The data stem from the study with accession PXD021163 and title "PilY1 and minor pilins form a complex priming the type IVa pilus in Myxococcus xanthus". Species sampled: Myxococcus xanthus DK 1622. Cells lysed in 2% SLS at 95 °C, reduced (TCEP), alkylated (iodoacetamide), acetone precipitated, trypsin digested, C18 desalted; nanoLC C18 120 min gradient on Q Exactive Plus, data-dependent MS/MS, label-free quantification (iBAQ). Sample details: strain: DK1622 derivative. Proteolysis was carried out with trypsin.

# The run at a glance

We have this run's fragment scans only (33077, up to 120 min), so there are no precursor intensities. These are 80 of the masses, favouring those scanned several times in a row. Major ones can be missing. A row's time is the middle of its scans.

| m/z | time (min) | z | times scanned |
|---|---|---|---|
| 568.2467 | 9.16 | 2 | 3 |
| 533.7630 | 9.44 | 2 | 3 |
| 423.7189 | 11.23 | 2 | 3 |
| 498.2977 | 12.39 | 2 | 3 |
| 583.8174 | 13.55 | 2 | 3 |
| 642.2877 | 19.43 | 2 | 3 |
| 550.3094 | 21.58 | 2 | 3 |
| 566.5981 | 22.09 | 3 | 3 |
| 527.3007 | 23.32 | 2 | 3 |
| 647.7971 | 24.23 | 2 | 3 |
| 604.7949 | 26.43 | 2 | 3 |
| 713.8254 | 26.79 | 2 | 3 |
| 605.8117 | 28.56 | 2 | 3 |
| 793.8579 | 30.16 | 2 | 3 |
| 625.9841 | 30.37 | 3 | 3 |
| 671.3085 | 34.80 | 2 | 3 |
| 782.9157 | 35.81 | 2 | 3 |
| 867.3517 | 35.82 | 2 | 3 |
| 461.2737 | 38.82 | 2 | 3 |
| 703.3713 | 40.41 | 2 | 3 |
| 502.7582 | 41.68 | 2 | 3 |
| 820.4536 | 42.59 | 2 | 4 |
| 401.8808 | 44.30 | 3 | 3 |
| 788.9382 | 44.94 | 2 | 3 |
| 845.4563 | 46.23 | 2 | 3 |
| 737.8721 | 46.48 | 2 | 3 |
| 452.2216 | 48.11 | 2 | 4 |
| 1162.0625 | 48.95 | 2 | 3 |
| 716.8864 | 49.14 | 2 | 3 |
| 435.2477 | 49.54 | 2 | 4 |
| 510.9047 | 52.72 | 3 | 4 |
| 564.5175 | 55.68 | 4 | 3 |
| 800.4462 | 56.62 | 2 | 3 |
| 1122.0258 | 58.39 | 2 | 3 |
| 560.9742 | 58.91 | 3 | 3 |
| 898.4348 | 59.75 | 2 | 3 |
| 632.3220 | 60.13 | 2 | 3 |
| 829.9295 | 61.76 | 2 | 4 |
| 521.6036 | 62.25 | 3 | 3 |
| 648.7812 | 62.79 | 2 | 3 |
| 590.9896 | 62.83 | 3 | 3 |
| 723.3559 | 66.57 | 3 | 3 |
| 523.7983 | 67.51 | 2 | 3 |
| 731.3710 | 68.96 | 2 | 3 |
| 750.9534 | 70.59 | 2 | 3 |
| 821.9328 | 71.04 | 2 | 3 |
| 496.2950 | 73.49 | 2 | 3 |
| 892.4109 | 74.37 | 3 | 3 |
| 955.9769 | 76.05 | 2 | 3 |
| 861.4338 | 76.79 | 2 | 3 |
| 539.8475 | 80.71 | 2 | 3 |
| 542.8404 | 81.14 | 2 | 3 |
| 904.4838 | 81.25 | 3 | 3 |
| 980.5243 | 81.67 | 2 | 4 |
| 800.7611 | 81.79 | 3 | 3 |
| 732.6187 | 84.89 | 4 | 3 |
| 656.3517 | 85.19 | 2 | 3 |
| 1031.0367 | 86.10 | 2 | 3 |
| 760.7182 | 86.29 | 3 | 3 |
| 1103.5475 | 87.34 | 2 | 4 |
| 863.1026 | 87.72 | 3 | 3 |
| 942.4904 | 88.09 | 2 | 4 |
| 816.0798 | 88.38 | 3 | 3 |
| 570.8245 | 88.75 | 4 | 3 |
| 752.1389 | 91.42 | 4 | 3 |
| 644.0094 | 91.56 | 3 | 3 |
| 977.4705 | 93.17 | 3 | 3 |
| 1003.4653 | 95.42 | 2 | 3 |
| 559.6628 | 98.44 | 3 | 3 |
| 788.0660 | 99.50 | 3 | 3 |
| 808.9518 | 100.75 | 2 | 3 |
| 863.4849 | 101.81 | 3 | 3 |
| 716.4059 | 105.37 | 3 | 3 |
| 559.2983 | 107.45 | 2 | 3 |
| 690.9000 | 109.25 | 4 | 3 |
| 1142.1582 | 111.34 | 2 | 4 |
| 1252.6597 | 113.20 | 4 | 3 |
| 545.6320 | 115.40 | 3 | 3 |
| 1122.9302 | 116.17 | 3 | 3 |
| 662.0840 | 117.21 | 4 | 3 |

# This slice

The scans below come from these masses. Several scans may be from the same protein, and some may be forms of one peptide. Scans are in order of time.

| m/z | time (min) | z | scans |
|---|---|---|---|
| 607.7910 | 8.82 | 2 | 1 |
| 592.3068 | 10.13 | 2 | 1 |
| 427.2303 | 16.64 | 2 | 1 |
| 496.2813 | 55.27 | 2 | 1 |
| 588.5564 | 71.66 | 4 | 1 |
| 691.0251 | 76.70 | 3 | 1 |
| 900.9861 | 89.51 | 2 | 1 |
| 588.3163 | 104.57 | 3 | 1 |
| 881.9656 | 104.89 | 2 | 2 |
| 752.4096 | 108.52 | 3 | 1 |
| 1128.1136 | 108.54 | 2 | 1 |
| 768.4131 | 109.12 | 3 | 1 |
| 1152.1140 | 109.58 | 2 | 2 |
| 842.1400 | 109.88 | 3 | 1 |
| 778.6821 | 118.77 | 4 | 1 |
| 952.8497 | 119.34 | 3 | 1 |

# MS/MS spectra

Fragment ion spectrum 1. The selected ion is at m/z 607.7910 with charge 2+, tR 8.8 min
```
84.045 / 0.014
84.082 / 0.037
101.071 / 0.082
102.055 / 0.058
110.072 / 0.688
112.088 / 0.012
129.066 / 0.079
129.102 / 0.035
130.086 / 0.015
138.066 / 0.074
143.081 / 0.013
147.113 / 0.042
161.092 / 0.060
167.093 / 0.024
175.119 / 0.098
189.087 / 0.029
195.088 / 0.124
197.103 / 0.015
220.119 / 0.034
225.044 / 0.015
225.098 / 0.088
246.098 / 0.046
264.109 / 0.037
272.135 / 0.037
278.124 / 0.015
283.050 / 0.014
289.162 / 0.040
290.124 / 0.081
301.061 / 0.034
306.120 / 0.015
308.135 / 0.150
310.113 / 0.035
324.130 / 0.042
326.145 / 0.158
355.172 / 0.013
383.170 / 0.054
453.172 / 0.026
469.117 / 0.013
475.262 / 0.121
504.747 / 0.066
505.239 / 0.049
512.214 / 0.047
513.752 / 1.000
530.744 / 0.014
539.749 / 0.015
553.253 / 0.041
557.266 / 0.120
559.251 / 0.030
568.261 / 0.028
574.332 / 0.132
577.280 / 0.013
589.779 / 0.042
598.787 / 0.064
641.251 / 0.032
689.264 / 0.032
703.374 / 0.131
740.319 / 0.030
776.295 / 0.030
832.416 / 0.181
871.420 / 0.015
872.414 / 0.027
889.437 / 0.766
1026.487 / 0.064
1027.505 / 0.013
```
Possible sequences:
#1 TSHGEEVSVNR | very high, 99%
From: LarA-like N-terminal domain-containing protein (MXAN_1529, Q1DC42)
Matched peaks:
84.045  imm(E-H2O)
102.055  imm(E)
110.072  imm(H)
112.088  imm(R-NH3)
161.092  a2
167.093  int. HG-CO
175.119  y1
189.087  b2
195.088  int. HG
197.103  int. SH-CO
225.098  int. SH
272.135  y2-NH3
289.162  y2
306.120  int. HGE-H2O
308.135  b3-H2O
324.130  int. HGE
326.145  b3
355.172  a4
383.170  b4
453.172  int. HGEE
475.262  y4
504.747  y9-H2O++
505.239  y9-NH3++
512.214  b5
513.752  y9++
557.266  y10++
574.332  y5
598.787  p-H2O++
641.251  b6
703.374  y6
740.319  b7
832.416  y7
871.420  y8-H2O
872.414  y8-NH3
889.437  y8
1026.487  y9

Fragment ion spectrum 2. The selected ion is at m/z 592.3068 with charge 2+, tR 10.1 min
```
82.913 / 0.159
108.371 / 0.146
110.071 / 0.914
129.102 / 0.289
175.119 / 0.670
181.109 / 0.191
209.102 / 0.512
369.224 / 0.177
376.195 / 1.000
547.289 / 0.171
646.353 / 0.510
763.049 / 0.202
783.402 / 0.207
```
Possible sequences:
#1 VTEAHVEATAR | high, 90%
From: histidine kinase (MXAN_0196, Q1DFU5)
Matched peaks:
110.071  imm(H)
175.119  y1
181.109  int. AH-CO
209.102  int. AH
547.289  y5
646.353  y6
783.402  y7

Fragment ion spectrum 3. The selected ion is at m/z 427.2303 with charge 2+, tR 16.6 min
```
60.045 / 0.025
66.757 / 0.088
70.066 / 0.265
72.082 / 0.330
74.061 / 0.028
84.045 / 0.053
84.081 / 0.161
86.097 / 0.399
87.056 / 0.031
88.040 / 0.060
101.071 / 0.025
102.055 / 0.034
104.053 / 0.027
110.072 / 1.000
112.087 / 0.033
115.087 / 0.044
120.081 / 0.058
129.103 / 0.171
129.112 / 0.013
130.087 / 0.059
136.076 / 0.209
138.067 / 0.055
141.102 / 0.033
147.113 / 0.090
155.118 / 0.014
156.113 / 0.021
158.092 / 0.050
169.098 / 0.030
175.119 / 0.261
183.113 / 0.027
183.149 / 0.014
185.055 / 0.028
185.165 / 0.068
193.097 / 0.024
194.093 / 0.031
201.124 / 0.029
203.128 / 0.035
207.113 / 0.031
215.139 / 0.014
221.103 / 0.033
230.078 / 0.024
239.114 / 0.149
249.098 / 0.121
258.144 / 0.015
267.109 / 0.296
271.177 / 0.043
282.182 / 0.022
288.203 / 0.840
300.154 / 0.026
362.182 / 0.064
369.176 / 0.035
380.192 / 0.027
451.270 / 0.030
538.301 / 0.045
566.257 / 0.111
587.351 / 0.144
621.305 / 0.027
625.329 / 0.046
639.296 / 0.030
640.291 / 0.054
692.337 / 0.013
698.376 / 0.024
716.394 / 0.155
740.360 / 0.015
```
Possible sequences:
#1 HELADIR | very high, 99%
From: TPR domain protein (MXAN_1144, Q1DD69)
Matched peaks:
84.045  imm(E-H2O)
86.097  imm(L/I)
88.040  imm(D)
102.055  imm(E)
110.072  imm(H)
112.087  imm(R-NH3)
129.112  imm(R)
158.092  y1-NH3
175.119  y1
239.114  a2
249.098  b2-H2O
267.109  b2
271.177  y2-NH3
288.203  y2
300.154  int. LAD
362.182  b3-H2O
380.192  b3
566.257  b5
587.351  y5
698.376  y6-H2O
716.394  y6

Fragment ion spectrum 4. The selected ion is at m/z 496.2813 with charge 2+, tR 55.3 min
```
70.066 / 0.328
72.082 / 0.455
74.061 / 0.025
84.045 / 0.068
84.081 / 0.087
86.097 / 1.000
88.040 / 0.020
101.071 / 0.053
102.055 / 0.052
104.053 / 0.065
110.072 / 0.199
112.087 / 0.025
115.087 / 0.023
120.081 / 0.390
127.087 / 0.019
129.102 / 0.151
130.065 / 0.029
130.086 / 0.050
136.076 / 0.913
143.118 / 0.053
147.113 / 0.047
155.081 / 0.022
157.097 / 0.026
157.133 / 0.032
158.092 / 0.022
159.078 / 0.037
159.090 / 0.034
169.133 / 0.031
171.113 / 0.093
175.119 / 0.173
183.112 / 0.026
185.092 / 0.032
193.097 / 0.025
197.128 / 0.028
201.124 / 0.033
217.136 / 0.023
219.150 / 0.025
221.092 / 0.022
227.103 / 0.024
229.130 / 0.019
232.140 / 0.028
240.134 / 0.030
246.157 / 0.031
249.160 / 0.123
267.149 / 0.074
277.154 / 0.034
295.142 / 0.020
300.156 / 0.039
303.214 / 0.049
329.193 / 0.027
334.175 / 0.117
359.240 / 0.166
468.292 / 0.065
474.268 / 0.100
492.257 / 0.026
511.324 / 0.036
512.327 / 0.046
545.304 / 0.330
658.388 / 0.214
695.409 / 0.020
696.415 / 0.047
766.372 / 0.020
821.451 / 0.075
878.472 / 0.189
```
Possible sequences:
#1 LGYLADIAR | very high, 99%
From: ATP synthase subunit delta (atpH, Q1CWT4)
Matched peaks:
86.097  imm(L/I)
88.040  imm(D)
112.087  imm(R-NH3)
136.076  imm(Y)
143.118  a2
158.092  y1-NH3
171.113  b2
175.119  y1
193.097  int. GY-CO
221.092  int. GY
229.130  y2-NH3
246.157  y2
249.160  int. YL-CO
277.154  int. YL
300.156  int. LAD
334.175  b3
359.240  y3
474.268  y4
545.304  y5
658.388  y6
821.451  y7
878.472  y8

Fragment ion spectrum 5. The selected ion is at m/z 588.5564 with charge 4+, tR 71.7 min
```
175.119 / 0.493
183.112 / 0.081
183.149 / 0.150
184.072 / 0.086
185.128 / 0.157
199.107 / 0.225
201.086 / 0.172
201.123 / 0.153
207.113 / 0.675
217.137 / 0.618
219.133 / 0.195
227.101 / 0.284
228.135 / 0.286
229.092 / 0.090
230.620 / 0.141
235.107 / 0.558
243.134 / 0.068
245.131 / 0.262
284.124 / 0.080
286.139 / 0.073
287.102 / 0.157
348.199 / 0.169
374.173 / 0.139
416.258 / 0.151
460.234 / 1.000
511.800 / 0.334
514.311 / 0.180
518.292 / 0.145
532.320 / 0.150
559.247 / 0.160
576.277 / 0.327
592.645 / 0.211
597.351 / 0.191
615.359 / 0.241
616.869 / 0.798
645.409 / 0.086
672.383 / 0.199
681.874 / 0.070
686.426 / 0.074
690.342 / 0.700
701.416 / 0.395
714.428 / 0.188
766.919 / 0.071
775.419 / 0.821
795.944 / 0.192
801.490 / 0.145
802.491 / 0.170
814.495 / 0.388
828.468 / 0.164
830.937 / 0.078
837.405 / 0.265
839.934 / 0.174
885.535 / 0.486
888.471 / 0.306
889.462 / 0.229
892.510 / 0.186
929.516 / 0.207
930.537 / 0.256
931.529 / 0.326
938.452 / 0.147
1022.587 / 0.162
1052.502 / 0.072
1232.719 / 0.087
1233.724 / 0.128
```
Possible sequences:
#1 YAINNPEGMEPLHALLKPGMR | very high, 99%
From: LarA-like N-terminal domain-containing protein (MXAN_1529, Q1DC42)
Matched peaks:
175.119  y1
185.128  int. AI
199.107  int. PE-CO
207.113  a2
227.101  int. PE
228.135  int. IN
229.092  int. NN
230.620  y4++
235.107  b2
284.124  int. PEG
460.234  y4
511.800  y9++
532.320  int. PLHAL
559.247  b5-NH3
576.277  b5
592.645  y16+++
616.869  y11++
645.409  int. PLHALL
672.383  y12-H2O++
701.416  y6
775.419  y14++
814.495  y7
830.937  y15-H2O++
839.934  y15++
885.535  y8
888.471  y16++
1022.587  y9
1232.719  y11
1233.724  y11 isotope
Probable co-eluting peptide: RFPLTVNTFGDELTR (3+), giving b4 514.311, y4 518.292, b5 615.359, y6 690.342, b6 714.428, b7 828.468, y7 837.405, b8 929.516, y8 938.452, y9 1052.502

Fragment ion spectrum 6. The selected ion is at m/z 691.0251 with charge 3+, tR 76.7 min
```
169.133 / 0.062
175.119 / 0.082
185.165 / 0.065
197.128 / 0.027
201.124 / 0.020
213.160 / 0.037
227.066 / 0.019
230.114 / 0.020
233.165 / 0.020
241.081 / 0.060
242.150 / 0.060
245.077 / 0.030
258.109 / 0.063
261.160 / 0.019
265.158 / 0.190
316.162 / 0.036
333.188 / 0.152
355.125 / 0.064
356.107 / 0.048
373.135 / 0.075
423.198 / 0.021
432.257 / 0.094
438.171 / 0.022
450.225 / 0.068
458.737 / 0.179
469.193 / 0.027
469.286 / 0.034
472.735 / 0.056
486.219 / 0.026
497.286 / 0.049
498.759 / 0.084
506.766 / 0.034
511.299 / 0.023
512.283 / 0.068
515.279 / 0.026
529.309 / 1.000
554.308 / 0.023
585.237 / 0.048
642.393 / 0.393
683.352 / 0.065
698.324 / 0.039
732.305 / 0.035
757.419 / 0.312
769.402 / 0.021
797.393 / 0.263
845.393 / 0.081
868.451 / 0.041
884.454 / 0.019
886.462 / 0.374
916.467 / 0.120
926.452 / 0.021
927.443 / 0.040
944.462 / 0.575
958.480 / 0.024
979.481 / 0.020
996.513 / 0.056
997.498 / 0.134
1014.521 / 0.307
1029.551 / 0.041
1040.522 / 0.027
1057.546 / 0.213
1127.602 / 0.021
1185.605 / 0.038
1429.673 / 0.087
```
Possible sequences:
#1 VLFHGENFLQEDLPVGTR | very high, 99%
From: LarA-like N-terminal domain-containing protein (MXAN_1529, Q1DC42)
Matched peaks:
169.133  int. PV-CO
175.119  y1
185.165  a2
197.128  int. PV
213.160  b2
227.066  int. ED-H2O
230.114  int. QE-CO
233.165  int. LF-CO
242.150  int. LQ
245.077  int. ED
258.109  int. QE
261.160  int. LF
265.158  y5++
316.162  y3-NH3
333.188  y3
355.125  int. QED-H2O
373.135  int. QED
432.257  y4
438.171  int. HGEN
472.735  b8++
486.219  int. LQED
497.286  b4
498.759  y9-H2O++
511.299  y5-H2O
512.283  y5-NH3
529.309  y5
554.308  b5
642.393  y6
683.352  b6
757.419  y7
769.402  a7
797.393  b7
868.451  y8-H2O
886.462  y8
916.467  a8
926.452  b8-H2O
927.443  b8-NH3
944.462  b8
996.513  y9-H2O
997.498  y9-NH3
1014.521  y9
1029.551  a9
1040.522  b9-NH3
1057.546  b9
1127.602  y10
1185.605  b10
1429.673  b12

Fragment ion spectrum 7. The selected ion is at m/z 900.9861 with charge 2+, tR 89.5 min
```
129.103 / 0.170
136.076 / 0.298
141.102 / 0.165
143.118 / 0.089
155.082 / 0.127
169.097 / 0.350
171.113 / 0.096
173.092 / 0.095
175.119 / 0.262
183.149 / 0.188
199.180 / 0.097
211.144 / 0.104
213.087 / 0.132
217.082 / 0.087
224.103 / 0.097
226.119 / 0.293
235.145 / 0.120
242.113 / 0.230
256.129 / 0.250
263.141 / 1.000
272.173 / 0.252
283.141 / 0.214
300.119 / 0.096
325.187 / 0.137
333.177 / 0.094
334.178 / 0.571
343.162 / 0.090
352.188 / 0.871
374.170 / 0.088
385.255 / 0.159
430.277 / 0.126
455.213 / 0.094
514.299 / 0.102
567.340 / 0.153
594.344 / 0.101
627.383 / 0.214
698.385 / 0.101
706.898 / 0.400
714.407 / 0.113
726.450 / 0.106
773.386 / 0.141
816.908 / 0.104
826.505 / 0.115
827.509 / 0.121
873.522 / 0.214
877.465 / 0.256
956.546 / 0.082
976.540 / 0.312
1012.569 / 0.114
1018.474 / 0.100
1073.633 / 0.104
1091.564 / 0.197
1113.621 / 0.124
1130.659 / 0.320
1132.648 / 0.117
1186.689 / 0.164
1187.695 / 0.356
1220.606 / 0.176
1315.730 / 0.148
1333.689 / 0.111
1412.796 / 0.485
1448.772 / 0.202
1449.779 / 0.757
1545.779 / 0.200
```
Possible sequences:
#1 ATSEPGQGSLFVLELPR | high, 90%
From: histidine kinase (MXAN_0196, Q1DFU5)
Matched peaks:
155.082  b2-H2O
173.092  b2
175.119  y1
242.113  b3-H2O
272.173  y2
283.141  int. PGQ
385.255  y3
514.299  y4
627.383  y5
698.385  y13-NH3++
706.898  y13++
726.450  y6
873.522  y7
1073.633  y9
1113.621  y10-NH3
1130.659  y10
1315.730  y12
1412.796  y13

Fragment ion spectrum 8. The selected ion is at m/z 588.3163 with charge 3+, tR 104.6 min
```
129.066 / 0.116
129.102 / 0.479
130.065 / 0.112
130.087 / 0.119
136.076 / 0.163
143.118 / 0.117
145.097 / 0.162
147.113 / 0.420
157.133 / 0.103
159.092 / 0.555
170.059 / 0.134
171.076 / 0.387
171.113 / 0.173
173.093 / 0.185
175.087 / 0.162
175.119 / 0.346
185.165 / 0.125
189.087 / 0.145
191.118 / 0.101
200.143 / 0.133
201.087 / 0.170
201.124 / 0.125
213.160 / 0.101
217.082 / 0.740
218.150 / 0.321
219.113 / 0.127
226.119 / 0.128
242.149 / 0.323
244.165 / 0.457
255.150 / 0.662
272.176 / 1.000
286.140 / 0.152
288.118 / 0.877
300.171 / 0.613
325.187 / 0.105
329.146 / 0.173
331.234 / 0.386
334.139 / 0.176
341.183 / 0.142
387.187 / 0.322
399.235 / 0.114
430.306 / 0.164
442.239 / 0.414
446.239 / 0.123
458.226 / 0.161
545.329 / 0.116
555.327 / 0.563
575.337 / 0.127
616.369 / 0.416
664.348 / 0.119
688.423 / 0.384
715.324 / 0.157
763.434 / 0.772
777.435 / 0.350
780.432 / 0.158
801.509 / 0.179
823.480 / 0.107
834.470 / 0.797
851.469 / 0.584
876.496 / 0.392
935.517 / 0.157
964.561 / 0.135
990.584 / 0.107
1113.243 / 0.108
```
Possible sequences:
#1 TDAVAEQLTAFADVIAK | high, 90%
From: ATP synthase subunit delta (atpH, Q1CWT4)
Matched peaks:
129.102  y1-H2O
130.087  y1-NH3
147.113  y1
189.087  a2
201.124  y2-NH3
217.082  b2
218.150  y2
242.149  int. AVA
286.140  int. DAV
288.118  b3
300.171  y6-NH3++
329.146  int. AEQ
331.234  y3
334.139  int. FAD
387.187  b4
430.306  y4
458.226  b5
545.329  y5
616.369  y6
715.324  b7
763.434  y7
834.470  y8
935.517  y9

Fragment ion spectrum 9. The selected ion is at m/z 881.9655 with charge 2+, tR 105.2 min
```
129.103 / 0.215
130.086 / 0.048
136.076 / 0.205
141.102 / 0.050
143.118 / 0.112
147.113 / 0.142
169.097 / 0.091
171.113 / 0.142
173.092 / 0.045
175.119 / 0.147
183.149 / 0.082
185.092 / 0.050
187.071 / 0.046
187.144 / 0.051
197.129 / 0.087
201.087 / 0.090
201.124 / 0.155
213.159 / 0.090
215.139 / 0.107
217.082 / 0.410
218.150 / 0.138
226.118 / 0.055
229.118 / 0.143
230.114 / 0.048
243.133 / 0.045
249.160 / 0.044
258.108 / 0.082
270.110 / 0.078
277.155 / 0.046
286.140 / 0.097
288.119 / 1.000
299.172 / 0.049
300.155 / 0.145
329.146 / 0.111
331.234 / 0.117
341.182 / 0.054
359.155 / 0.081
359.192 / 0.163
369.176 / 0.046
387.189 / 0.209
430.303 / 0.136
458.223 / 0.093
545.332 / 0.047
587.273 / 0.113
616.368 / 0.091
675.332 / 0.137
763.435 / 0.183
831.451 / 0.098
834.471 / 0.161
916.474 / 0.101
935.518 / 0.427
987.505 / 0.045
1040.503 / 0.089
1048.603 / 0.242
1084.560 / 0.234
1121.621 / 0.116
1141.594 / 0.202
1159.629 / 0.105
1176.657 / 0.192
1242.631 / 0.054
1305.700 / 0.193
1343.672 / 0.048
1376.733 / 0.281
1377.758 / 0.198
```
The same neutral mass as scan 8, at another charge. Shared peaks include scan 8's y2, y3, y4, y5, y6, y7, y8 and y9.
Possible sequences:
#1 TDAVAEQLTAFADVIAK | very high, 99%
From: ATP synthase subunit delta (atpH, Q1CWT4)
Matched peaks:
129.103  y1-H2O
130.086  y1-NH3
143.118  int. AV-CO
147.113  y1
171.113  int. AV
173.092  int. TA
187.071  int. DA
187.144  int. LT-CO
197.129  int. LT-H2O
201.087  int. AE
201.124  y2-NH3
213.159  int. VI
215.139  int. LT
217.082  b2
218.150  y2
230.114  int. EQ-CO
258.108  int. EQ
270.110  b3-H2O
286.140  int. DAV
288.119  b3
300.155  int. VAE
329.146  int. AEQ
331.234  y3
359.192  a4
369.176  b4-H2O
387.189  b4
430.303  y4
458.223  b5
545.332  y5
587.273  b6
616.368  y6
763.435  y7
831.451  y16++
834.471  y8
935.518  y9
1048.603  y10
1159.629  y11-NH3
1176.657  y11
1305.700  y12
1376.733  y13

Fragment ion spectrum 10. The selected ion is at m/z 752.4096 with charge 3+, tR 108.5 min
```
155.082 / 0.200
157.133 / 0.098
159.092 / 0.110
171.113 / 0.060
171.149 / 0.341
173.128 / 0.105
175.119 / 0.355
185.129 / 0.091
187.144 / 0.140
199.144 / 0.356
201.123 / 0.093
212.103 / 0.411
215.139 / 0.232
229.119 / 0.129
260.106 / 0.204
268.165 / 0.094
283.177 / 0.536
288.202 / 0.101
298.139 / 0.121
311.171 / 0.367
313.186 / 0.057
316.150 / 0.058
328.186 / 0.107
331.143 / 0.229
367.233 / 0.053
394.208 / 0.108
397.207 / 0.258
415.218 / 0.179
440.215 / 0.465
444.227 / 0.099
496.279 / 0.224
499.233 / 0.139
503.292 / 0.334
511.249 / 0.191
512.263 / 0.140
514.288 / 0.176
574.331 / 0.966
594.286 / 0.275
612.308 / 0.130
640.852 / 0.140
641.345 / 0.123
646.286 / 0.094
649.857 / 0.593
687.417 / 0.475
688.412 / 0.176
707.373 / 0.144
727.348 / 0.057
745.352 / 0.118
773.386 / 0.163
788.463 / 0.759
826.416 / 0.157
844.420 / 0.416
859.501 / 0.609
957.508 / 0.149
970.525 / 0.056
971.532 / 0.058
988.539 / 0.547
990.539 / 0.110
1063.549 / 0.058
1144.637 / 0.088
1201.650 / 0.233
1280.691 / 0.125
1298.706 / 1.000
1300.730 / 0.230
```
Possible sequences:
#1 VVESVMQAIPGGVEATLANTLR | very high, 99%
From: ATP synthase subunit delta (atpH, Q1CWT4)
Matched peaks:
155.082  int. PG
157.133  int. AI-CO
171.149  a2
175.119  y1
185.129  int. AI
187.144  int. TL-CO
199.144  b2
201.123  int. VE-CO
212.103  int. PGG
215.139  int. TL
229.119  int. VE
260.106  int. MQ
268.165  int. IPG
288.202  y2
298.139  int. VES-H2O
311.171  int. PGGV
313.186  int. QAI
316.150  int. VES
328.186  b3
331.143  int. MQA
397.207  b4-H2O
415.218  b4
440.215  int. PGGVE
444.227  int. MQAI
496.279  b5-H2O
503.292  y4
511.249  int. PGGVEA
514.288  b5
574.331  y5
640.852  y13-H2O++
641.345  y13-NH3++
649.857  y13++
687.417  y6
773.386  b7
788.463  y7
826.416  b8-H2O
844.420  b8
859.501  y8
957.508  b9
970.525  y9-H2O
971.532  y9-H2O isotope
988.539  y9
1144.637  y11
1201.650  y12
1280.691  y13-H2O
1298.706  y13

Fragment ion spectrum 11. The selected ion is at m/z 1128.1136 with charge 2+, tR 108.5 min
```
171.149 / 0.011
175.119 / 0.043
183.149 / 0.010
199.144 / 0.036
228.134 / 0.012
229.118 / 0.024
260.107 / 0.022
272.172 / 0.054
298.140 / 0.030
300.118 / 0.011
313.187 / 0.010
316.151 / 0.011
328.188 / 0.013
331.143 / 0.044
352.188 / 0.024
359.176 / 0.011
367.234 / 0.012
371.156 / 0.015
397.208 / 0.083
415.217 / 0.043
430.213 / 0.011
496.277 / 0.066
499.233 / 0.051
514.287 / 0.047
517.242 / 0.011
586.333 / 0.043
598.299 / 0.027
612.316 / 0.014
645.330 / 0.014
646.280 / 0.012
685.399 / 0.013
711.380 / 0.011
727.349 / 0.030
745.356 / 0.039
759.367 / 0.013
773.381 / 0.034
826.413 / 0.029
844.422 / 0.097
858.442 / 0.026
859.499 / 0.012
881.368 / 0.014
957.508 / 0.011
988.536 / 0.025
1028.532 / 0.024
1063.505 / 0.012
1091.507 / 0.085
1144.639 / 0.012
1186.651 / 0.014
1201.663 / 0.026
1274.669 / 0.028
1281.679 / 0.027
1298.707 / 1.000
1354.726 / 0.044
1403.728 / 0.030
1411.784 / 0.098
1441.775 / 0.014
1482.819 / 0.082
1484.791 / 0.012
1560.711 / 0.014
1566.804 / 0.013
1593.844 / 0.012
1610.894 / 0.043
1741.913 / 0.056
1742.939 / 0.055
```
The same neutral mass as scan 10, at another charge and at about the same time. Shared peaks include scan 10's b8, b9, y1, y8, y9, y11, y12 and y13.
Possible sequences:
#1 VVESVMQAIPGGVEATLANTLR | high, 90%
From: ATP synthase subunit delta (atpH, Q1CWT4)
Matched peaks:
171.149  a2
175.119  y1
199.144  b2
229.118  int. VE
260.107  int. MQ
298.140  int. VES-H2O
313.187  int. QAI
316.151  int. VES
328.188  b3
331.143  int. MQA
359.176  int. VMQ
397.208  b4-H2O
415.217  b4
430.213  int. VMQA
496.277  b5-H2O
514.287  b5
645.330  b6
773.381  b7
826.413  b8-H2O
844.422  b8
859.499  y8
957.508  b9
988.536  y9
1144.639  y11
1201.663  y12
1281.679  y13-NH3
1298.707  y13
1411.784  y14
1482.819  y15
1593.844  y16-NH3
1610.894  y16
1741.913  y17

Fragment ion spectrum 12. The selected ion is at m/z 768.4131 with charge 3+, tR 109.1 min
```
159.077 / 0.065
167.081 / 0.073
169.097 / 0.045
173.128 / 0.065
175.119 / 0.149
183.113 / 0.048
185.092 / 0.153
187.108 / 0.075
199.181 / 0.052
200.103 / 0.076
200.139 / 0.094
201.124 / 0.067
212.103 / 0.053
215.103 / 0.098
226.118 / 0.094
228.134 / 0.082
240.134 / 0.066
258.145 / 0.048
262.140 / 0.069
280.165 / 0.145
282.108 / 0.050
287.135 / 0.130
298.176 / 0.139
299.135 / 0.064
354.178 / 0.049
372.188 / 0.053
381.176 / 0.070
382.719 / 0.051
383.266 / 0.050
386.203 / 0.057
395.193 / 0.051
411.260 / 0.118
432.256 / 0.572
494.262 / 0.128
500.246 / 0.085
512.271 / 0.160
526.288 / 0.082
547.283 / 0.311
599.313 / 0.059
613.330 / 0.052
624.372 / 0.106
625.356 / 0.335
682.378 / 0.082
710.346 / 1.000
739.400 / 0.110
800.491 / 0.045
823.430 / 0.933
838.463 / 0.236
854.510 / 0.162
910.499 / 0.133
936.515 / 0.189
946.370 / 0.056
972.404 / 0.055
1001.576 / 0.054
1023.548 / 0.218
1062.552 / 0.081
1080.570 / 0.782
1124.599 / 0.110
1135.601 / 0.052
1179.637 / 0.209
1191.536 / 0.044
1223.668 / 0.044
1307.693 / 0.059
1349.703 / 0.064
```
Possible sequences:
#1 VDPSLLGGVSAQVGSILYDGSIR | very high, 99%
From: ATP synthase subunit delta (atpH, Q1CWT4)
Matched peaks:
159.077  int. SA
167.081  int. PS-H2O
173.128  int. SL-CO
175.119  y1
183.113  int. SL-H2O
185.092  int. PS
187.108  a2
200.103  int. AQ
200.139  int. QV-CO
201.124  int. SL
215.103  b2
228.134  int. QV
240.134  int. VSA-H2O
258.145  int. VSA
280.165  int. PSL-H2O
287.135  int. SAQ
298.176  int. PSL
372.188  int. QVGS
381.176  b4-H2O
386.203  int. VSAQ
411.260  int. PSLL
432.256  y4
494.262  b5-H2O
512.271  b5
547.283  y5
625.356  b6
682.378  b7
710.346  y6
739.400  b8
823.430  y7
838.463  b9
936.515  y8
1023.548  y9
1062.552  y10-H2O
1080.570  y10
1124.599  b12
1179.637  y11
1223.668  b13
1307.693  y12
1349.703  b15-H2O

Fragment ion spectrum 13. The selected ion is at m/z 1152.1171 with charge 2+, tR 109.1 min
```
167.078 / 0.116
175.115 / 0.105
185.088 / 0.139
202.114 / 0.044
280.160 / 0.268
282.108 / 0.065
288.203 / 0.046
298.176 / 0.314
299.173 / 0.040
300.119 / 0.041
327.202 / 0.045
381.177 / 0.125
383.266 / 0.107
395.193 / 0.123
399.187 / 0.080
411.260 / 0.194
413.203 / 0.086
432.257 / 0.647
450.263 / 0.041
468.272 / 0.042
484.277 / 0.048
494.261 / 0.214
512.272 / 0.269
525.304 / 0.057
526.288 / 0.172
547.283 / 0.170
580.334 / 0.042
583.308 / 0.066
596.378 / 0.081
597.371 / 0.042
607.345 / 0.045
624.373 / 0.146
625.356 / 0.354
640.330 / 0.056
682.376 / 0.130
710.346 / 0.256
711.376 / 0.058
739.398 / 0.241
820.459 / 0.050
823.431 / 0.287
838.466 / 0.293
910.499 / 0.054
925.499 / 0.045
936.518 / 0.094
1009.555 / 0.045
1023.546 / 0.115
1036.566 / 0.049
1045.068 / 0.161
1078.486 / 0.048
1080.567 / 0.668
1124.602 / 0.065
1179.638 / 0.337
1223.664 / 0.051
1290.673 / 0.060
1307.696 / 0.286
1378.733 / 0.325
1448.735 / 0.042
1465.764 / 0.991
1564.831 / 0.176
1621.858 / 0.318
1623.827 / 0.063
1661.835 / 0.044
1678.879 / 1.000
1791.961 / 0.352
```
The same neutral mass as scan 12, at another charge and at about the same time. The peaks in common include scan 12's y5, y6, y7, y8, y9, y10, y11 and y12.
Possible sequences:
#1 VDPSLLGGVSAQVGSILYDGSIR | very high, 99%
From: ATP synthase subunit delta (atpH, Q1CWT4)
Matched peaks:
282.108  int. DPS-H2O
288.203  y2
298.176  int. PSL
299.173  int. AQV
300.119  int. DPS
327.202  int. LGGV
381.177  b4-H2O
399.187  b4
411.260  int. PSLL
413.203  int. DPSL
432.257  y4
484.277  a5
494.261  b5-H2O
512.272  b5
525.304  int. PSLLGG
547.283  y5
607.345  b6-H2O
625.356  b6
682.376  b7
710.346  y6
739.398  b8
820.459  b9-H2O
823.431  y7
838.466  b9
925.499  b10
936.518  y8
1023.546  y9
1045.068  y21++
1080.567  y10
1124.602  b12
1179.638  y11
1223.664  b13
1290.673  y12-NH3
1307.696  y12
1378.733  y13
1448.735  y14-NH3
1465.764  y14
1564.831  y15
1621.858  y16
1661.835  y17-NH3
1678.879  y17
1791.961  y18

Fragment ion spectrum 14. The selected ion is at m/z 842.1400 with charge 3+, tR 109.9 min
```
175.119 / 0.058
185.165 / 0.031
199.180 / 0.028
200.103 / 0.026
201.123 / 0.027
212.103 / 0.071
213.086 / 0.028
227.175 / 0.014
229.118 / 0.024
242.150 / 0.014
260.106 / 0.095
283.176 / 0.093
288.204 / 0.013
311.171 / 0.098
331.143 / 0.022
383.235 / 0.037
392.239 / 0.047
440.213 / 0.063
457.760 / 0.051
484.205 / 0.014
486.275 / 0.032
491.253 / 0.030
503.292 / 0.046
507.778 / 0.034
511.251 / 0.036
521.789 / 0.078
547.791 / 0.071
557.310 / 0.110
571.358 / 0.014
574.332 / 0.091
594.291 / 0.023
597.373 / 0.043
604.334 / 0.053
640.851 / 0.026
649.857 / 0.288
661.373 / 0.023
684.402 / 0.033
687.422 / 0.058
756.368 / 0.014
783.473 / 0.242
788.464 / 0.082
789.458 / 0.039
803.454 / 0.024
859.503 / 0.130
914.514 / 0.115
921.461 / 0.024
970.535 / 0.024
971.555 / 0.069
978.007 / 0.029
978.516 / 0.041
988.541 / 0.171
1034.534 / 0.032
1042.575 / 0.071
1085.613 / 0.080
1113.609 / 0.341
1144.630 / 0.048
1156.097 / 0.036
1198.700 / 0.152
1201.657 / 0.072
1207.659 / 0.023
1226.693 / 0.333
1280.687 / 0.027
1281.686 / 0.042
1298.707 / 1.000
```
Against scan 11, this peptide measures about 269.19 Da heavier. The peaks in common include that scan's y1, y8, y9, y11, y12 and y13. Moved by the same mass: that scan's b3 to 597.373 (b5 here), b4 to 684.402 (b6 here), b5 to 783.473 (b7 here), b6 to 914.514 (b8 here), b7 to 1042.575 (b9 here).
Possible sequences:
#1 LRVVESVMQAIPGGVEATLANTLR | high, 90%
From: ATP synthase subunit delta (atpH, Q1CWT4)
Matched peaks:
175.119  y1
200.103  int. QA
201.123  int. VE-CO
212.103  int. PGG
229.118  int. VE
260.106  int. MQ
288.204  y2
311.171  int. PGGV
331.143  int. MQA
383.235  b7-H2O++
392.239  b7++
440.213  int. PGGVE
457.760  b8++
503.292  y4
511.251  int. PGGVEA
521.789  b9++
557.310  b10++
574.332  y5
597.373  b5
640.851  y13-H2O++
649.857  y13++
684.402  b6
687.422  y6
783.473  b7
788.464  y7
859.503  y8
914.514  b8
970.535  y9-H2O
988.541  y9
1042.575  b9
1085.613  a10
1113.609  b10
1144.630  y11
1198.700  a11
1201.657  y12
1226.693  b11
1280.687  y13-H2O
1281.686  y13-NH3
1298.707  y13

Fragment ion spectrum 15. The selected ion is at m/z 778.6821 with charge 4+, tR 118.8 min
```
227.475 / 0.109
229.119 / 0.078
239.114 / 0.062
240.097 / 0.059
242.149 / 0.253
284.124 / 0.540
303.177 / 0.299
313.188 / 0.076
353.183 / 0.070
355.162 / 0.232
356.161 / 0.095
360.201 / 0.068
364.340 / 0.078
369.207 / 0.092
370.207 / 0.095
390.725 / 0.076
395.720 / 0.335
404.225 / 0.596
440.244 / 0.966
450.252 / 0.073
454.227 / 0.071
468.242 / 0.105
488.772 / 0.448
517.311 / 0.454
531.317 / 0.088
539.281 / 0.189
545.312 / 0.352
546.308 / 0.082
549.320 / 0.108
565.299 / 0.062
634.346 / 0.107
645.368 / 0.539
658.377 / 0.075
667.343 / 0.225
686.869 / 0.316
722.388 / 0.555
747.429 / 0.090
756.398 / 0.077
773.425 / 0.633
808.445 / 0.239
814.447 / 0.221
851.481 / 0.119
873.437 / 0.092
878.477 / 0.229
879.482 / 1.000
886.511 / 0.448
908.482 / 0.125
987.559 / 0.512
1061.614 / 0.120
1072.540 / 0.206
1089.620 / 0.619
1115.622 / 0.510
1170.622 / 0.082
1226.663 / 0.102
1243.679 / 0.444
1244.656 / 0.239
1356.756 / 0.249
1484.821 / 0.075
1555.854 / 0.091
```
Possible sequences:
#1 VRGHVTSAAPLPADALAQLQQTLQQLTQR | very high, 99%
From: ATP synthase subunit delta (atpH, Q1CWT4)
Matched peaks:
242.149  int. QL
284.124  int. PAD
303.177  y2
313.188  int. LAQ
355.162  int. PADA
360.201  b7-H2O++
369.207  b7++
370.207  int. QLQ
395.720  b8-H2O++
404.225  y3
440.244  b9++
450.252  b4
468.242  int. PADAL
488.772  b10++
517.311  y4
531.317  b5-H2O
539.281  int. PADALA
545.312  b11++
549.320  b5
565.299  int. PLPADA
645.368  y5
686.869  b14++
722.388  b15++
756.398  y6-NH3
773.425  y6
808.445  b8
814.447  b17++
851.481  a9
878.477  b18++
879.482  b9
886.511  y7
987.559  y8
1089.620  b11
1115.622  y9
1226.663  y10-NH3
1243.679  y10
1356.756  y11
1484.821  y12
1555.854  y13

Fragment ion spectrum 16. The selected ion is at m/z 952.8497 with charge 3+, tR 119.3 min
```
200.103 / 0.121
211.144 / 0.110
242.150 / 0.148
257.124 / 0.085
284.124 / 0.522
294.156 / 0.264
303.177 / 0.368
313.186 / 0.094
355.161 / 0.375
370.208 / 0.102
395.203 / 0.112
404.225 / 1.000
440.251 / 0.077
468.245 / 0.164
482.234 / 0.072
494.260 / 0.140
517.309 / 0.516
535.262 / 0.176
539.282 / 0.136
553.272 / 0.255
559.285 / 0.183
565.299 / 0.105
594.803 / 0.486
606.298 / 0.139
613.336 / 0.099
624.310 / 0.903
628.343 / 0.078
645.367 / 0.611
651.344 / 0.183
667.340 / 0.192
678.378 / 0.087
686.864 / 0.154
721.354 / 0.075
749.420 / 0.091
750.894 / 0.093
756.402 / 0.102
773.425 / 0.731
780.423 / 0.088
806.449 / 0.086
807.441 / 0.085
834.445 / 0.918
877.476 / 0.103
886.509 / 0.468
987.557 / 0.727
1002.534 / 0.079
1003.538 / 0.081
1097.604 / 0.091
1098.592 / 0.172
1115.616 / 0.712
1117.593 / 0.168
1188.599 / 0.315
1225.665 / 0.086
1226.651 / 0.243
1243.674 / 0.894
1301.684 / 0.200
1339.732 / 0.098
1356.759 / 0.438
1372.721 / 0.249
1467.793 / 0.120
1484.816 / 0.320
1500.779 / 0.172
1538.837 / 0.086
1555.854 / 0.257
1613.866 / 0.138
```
Against scan 15, this peptide measures about 255.17 Da lighter. Recurring here: scan 15's y6, y7, y8, y9, y10, y11, y12 and y13. Shifted by that mass, divided by the ion's charge: scan 15's b5 to 294.156 (b3 here), b8 to 553.272 (b6 here), b9 to 624.310 (b7 here), b11 to 834.445 (b9 here), b14++ to 559.285 (b12++ here).
Possible sequences:
#1 GHVTSAAPLPADALAQLQQTLQQLTQR | very high, 99%
From: ATP synthase subunit delta (atpH, Q1CWT4)
Matched peaks:
200.103  int. AQ
211.144  int. PL
242.150  int. QL
257.124  int. QQ
284.124  int. PAD
294.156  b3
303.177  y2
313.186  int. LAQ
355.161  int. PADA
370.208  int. QLQ
395.203  b4
404.225  y3
468.245  int. PADAL
482.234  b5
494.260  int. PLPAD
517.309  y4
535.262  b6-H2O
539.282  int. PADALA
553.272  b6
559.285  b12++
565.299  int. PLPADA
594.803  b13++
606.298  b7-H2O
613.336  y10-H2O++
624.310  b7
628.343  y5-NH3
645.367  y5
651.344  b14++
686.864  b15++
750.894  b16++
756.402  y6-NH3
773.425  y6
806.449  a9
807.441  b17++
834.445  b9
886.509  y7
987.557  y8
1002.534  b11
1003.538  y18-NH3++
1097.604  y9-H2O
1098.592  y9-NH3
1115.616  y9
1188.599  b13
1225.665  y10-H2O
1226.651  y10-NH3
1243.674  y10
1301.684  b14
1339.732  y11-NH3
1356.759  y11
1372.721  b15
1467.793  y12-NH3
1484.816  y12
1500.779  b16
1538.837  y13-NH3
1555.854  y13
1613.866  b17

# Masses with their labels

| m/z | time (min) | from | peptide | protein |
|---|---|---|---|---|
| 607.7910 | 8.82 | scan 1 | TSHGEEVSVNR | LarA-like N-terminal domain-containing protein (Q1DC42) |
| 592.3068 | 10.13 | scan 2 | VTEAHVEATAR | histidine kinase (Q1DFU5) |
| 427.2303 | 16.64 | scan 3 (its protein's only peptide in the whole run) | HELADIR | TPR domain protein (Q1DD69) (rests on one peptide) |
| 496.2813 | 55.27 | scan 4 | LGYLADIAR | atpH |
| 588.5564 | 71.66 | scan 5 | YAINNPEGMEPLHALLKPGMR | LarA-like N-terminal domain-containing protein (Q1DC42) |
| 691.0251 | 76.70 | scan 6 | VLFHGENFLQEDLPVGTR | LarA-like N-terminal domain-containing protein (Q1DC42) |
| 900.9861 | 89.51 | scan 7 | ATSEPGQGSLFVLELPR | histidine kinase (Q1DFU5) |
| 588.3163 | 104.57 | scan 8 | TDAVAEQLTAFADVIAK | atpH |
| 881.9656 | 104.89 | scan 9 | TDAVAEQLTAFADVIAK | atpH |
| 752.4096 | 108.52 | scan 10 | VVESVMQAIPGGVEATLANTLR | atpH |
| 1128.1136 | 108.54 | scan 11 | VVESVMQAIPGGVEATLANTLR | atpH |
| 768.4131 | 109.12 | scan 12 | VDPSLLGGVSAQVGSILYDGSIR | atpH |
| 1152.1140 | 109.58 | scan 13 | VDPSLLGGVSAQVGSILYDGSIR | atpH |
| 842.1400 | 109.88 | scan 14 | LRVVESVMQAIPGGVEATLANTLR | atpH |
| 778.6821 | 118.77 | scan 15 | VRGHVTSAAPLPADALAQLQQTLQQLTQR | atpH |
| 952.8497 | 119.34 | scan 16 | GHVTSAAPLPADALAQLQQTLQQLTQR | atpH |

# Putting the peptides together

- Scans 1, 5 and 6: 3 peptides of LarA-like N-terminal domain-containing protein (MXAN_1529, Q1DC42). These scans cover residues 28-45, 65-85 and 176-186 of its 536 residues.
- Scans 2 and 7: 2 peptides of histidine kinase (MXAN_0196, Q1DFU5). These scans cover residues 303-313 and 600-616 of its 635 residues.
- Scans 4, 8, 9, 10, 11, 12, 13, 14, 15 and 16: 7 peptides of ATP synthase subunit delta (atpH, Q1CWT4). These scans cover residues 24-40, 59-82, 90-98, 111-139 and 147-169 of its 182 residues.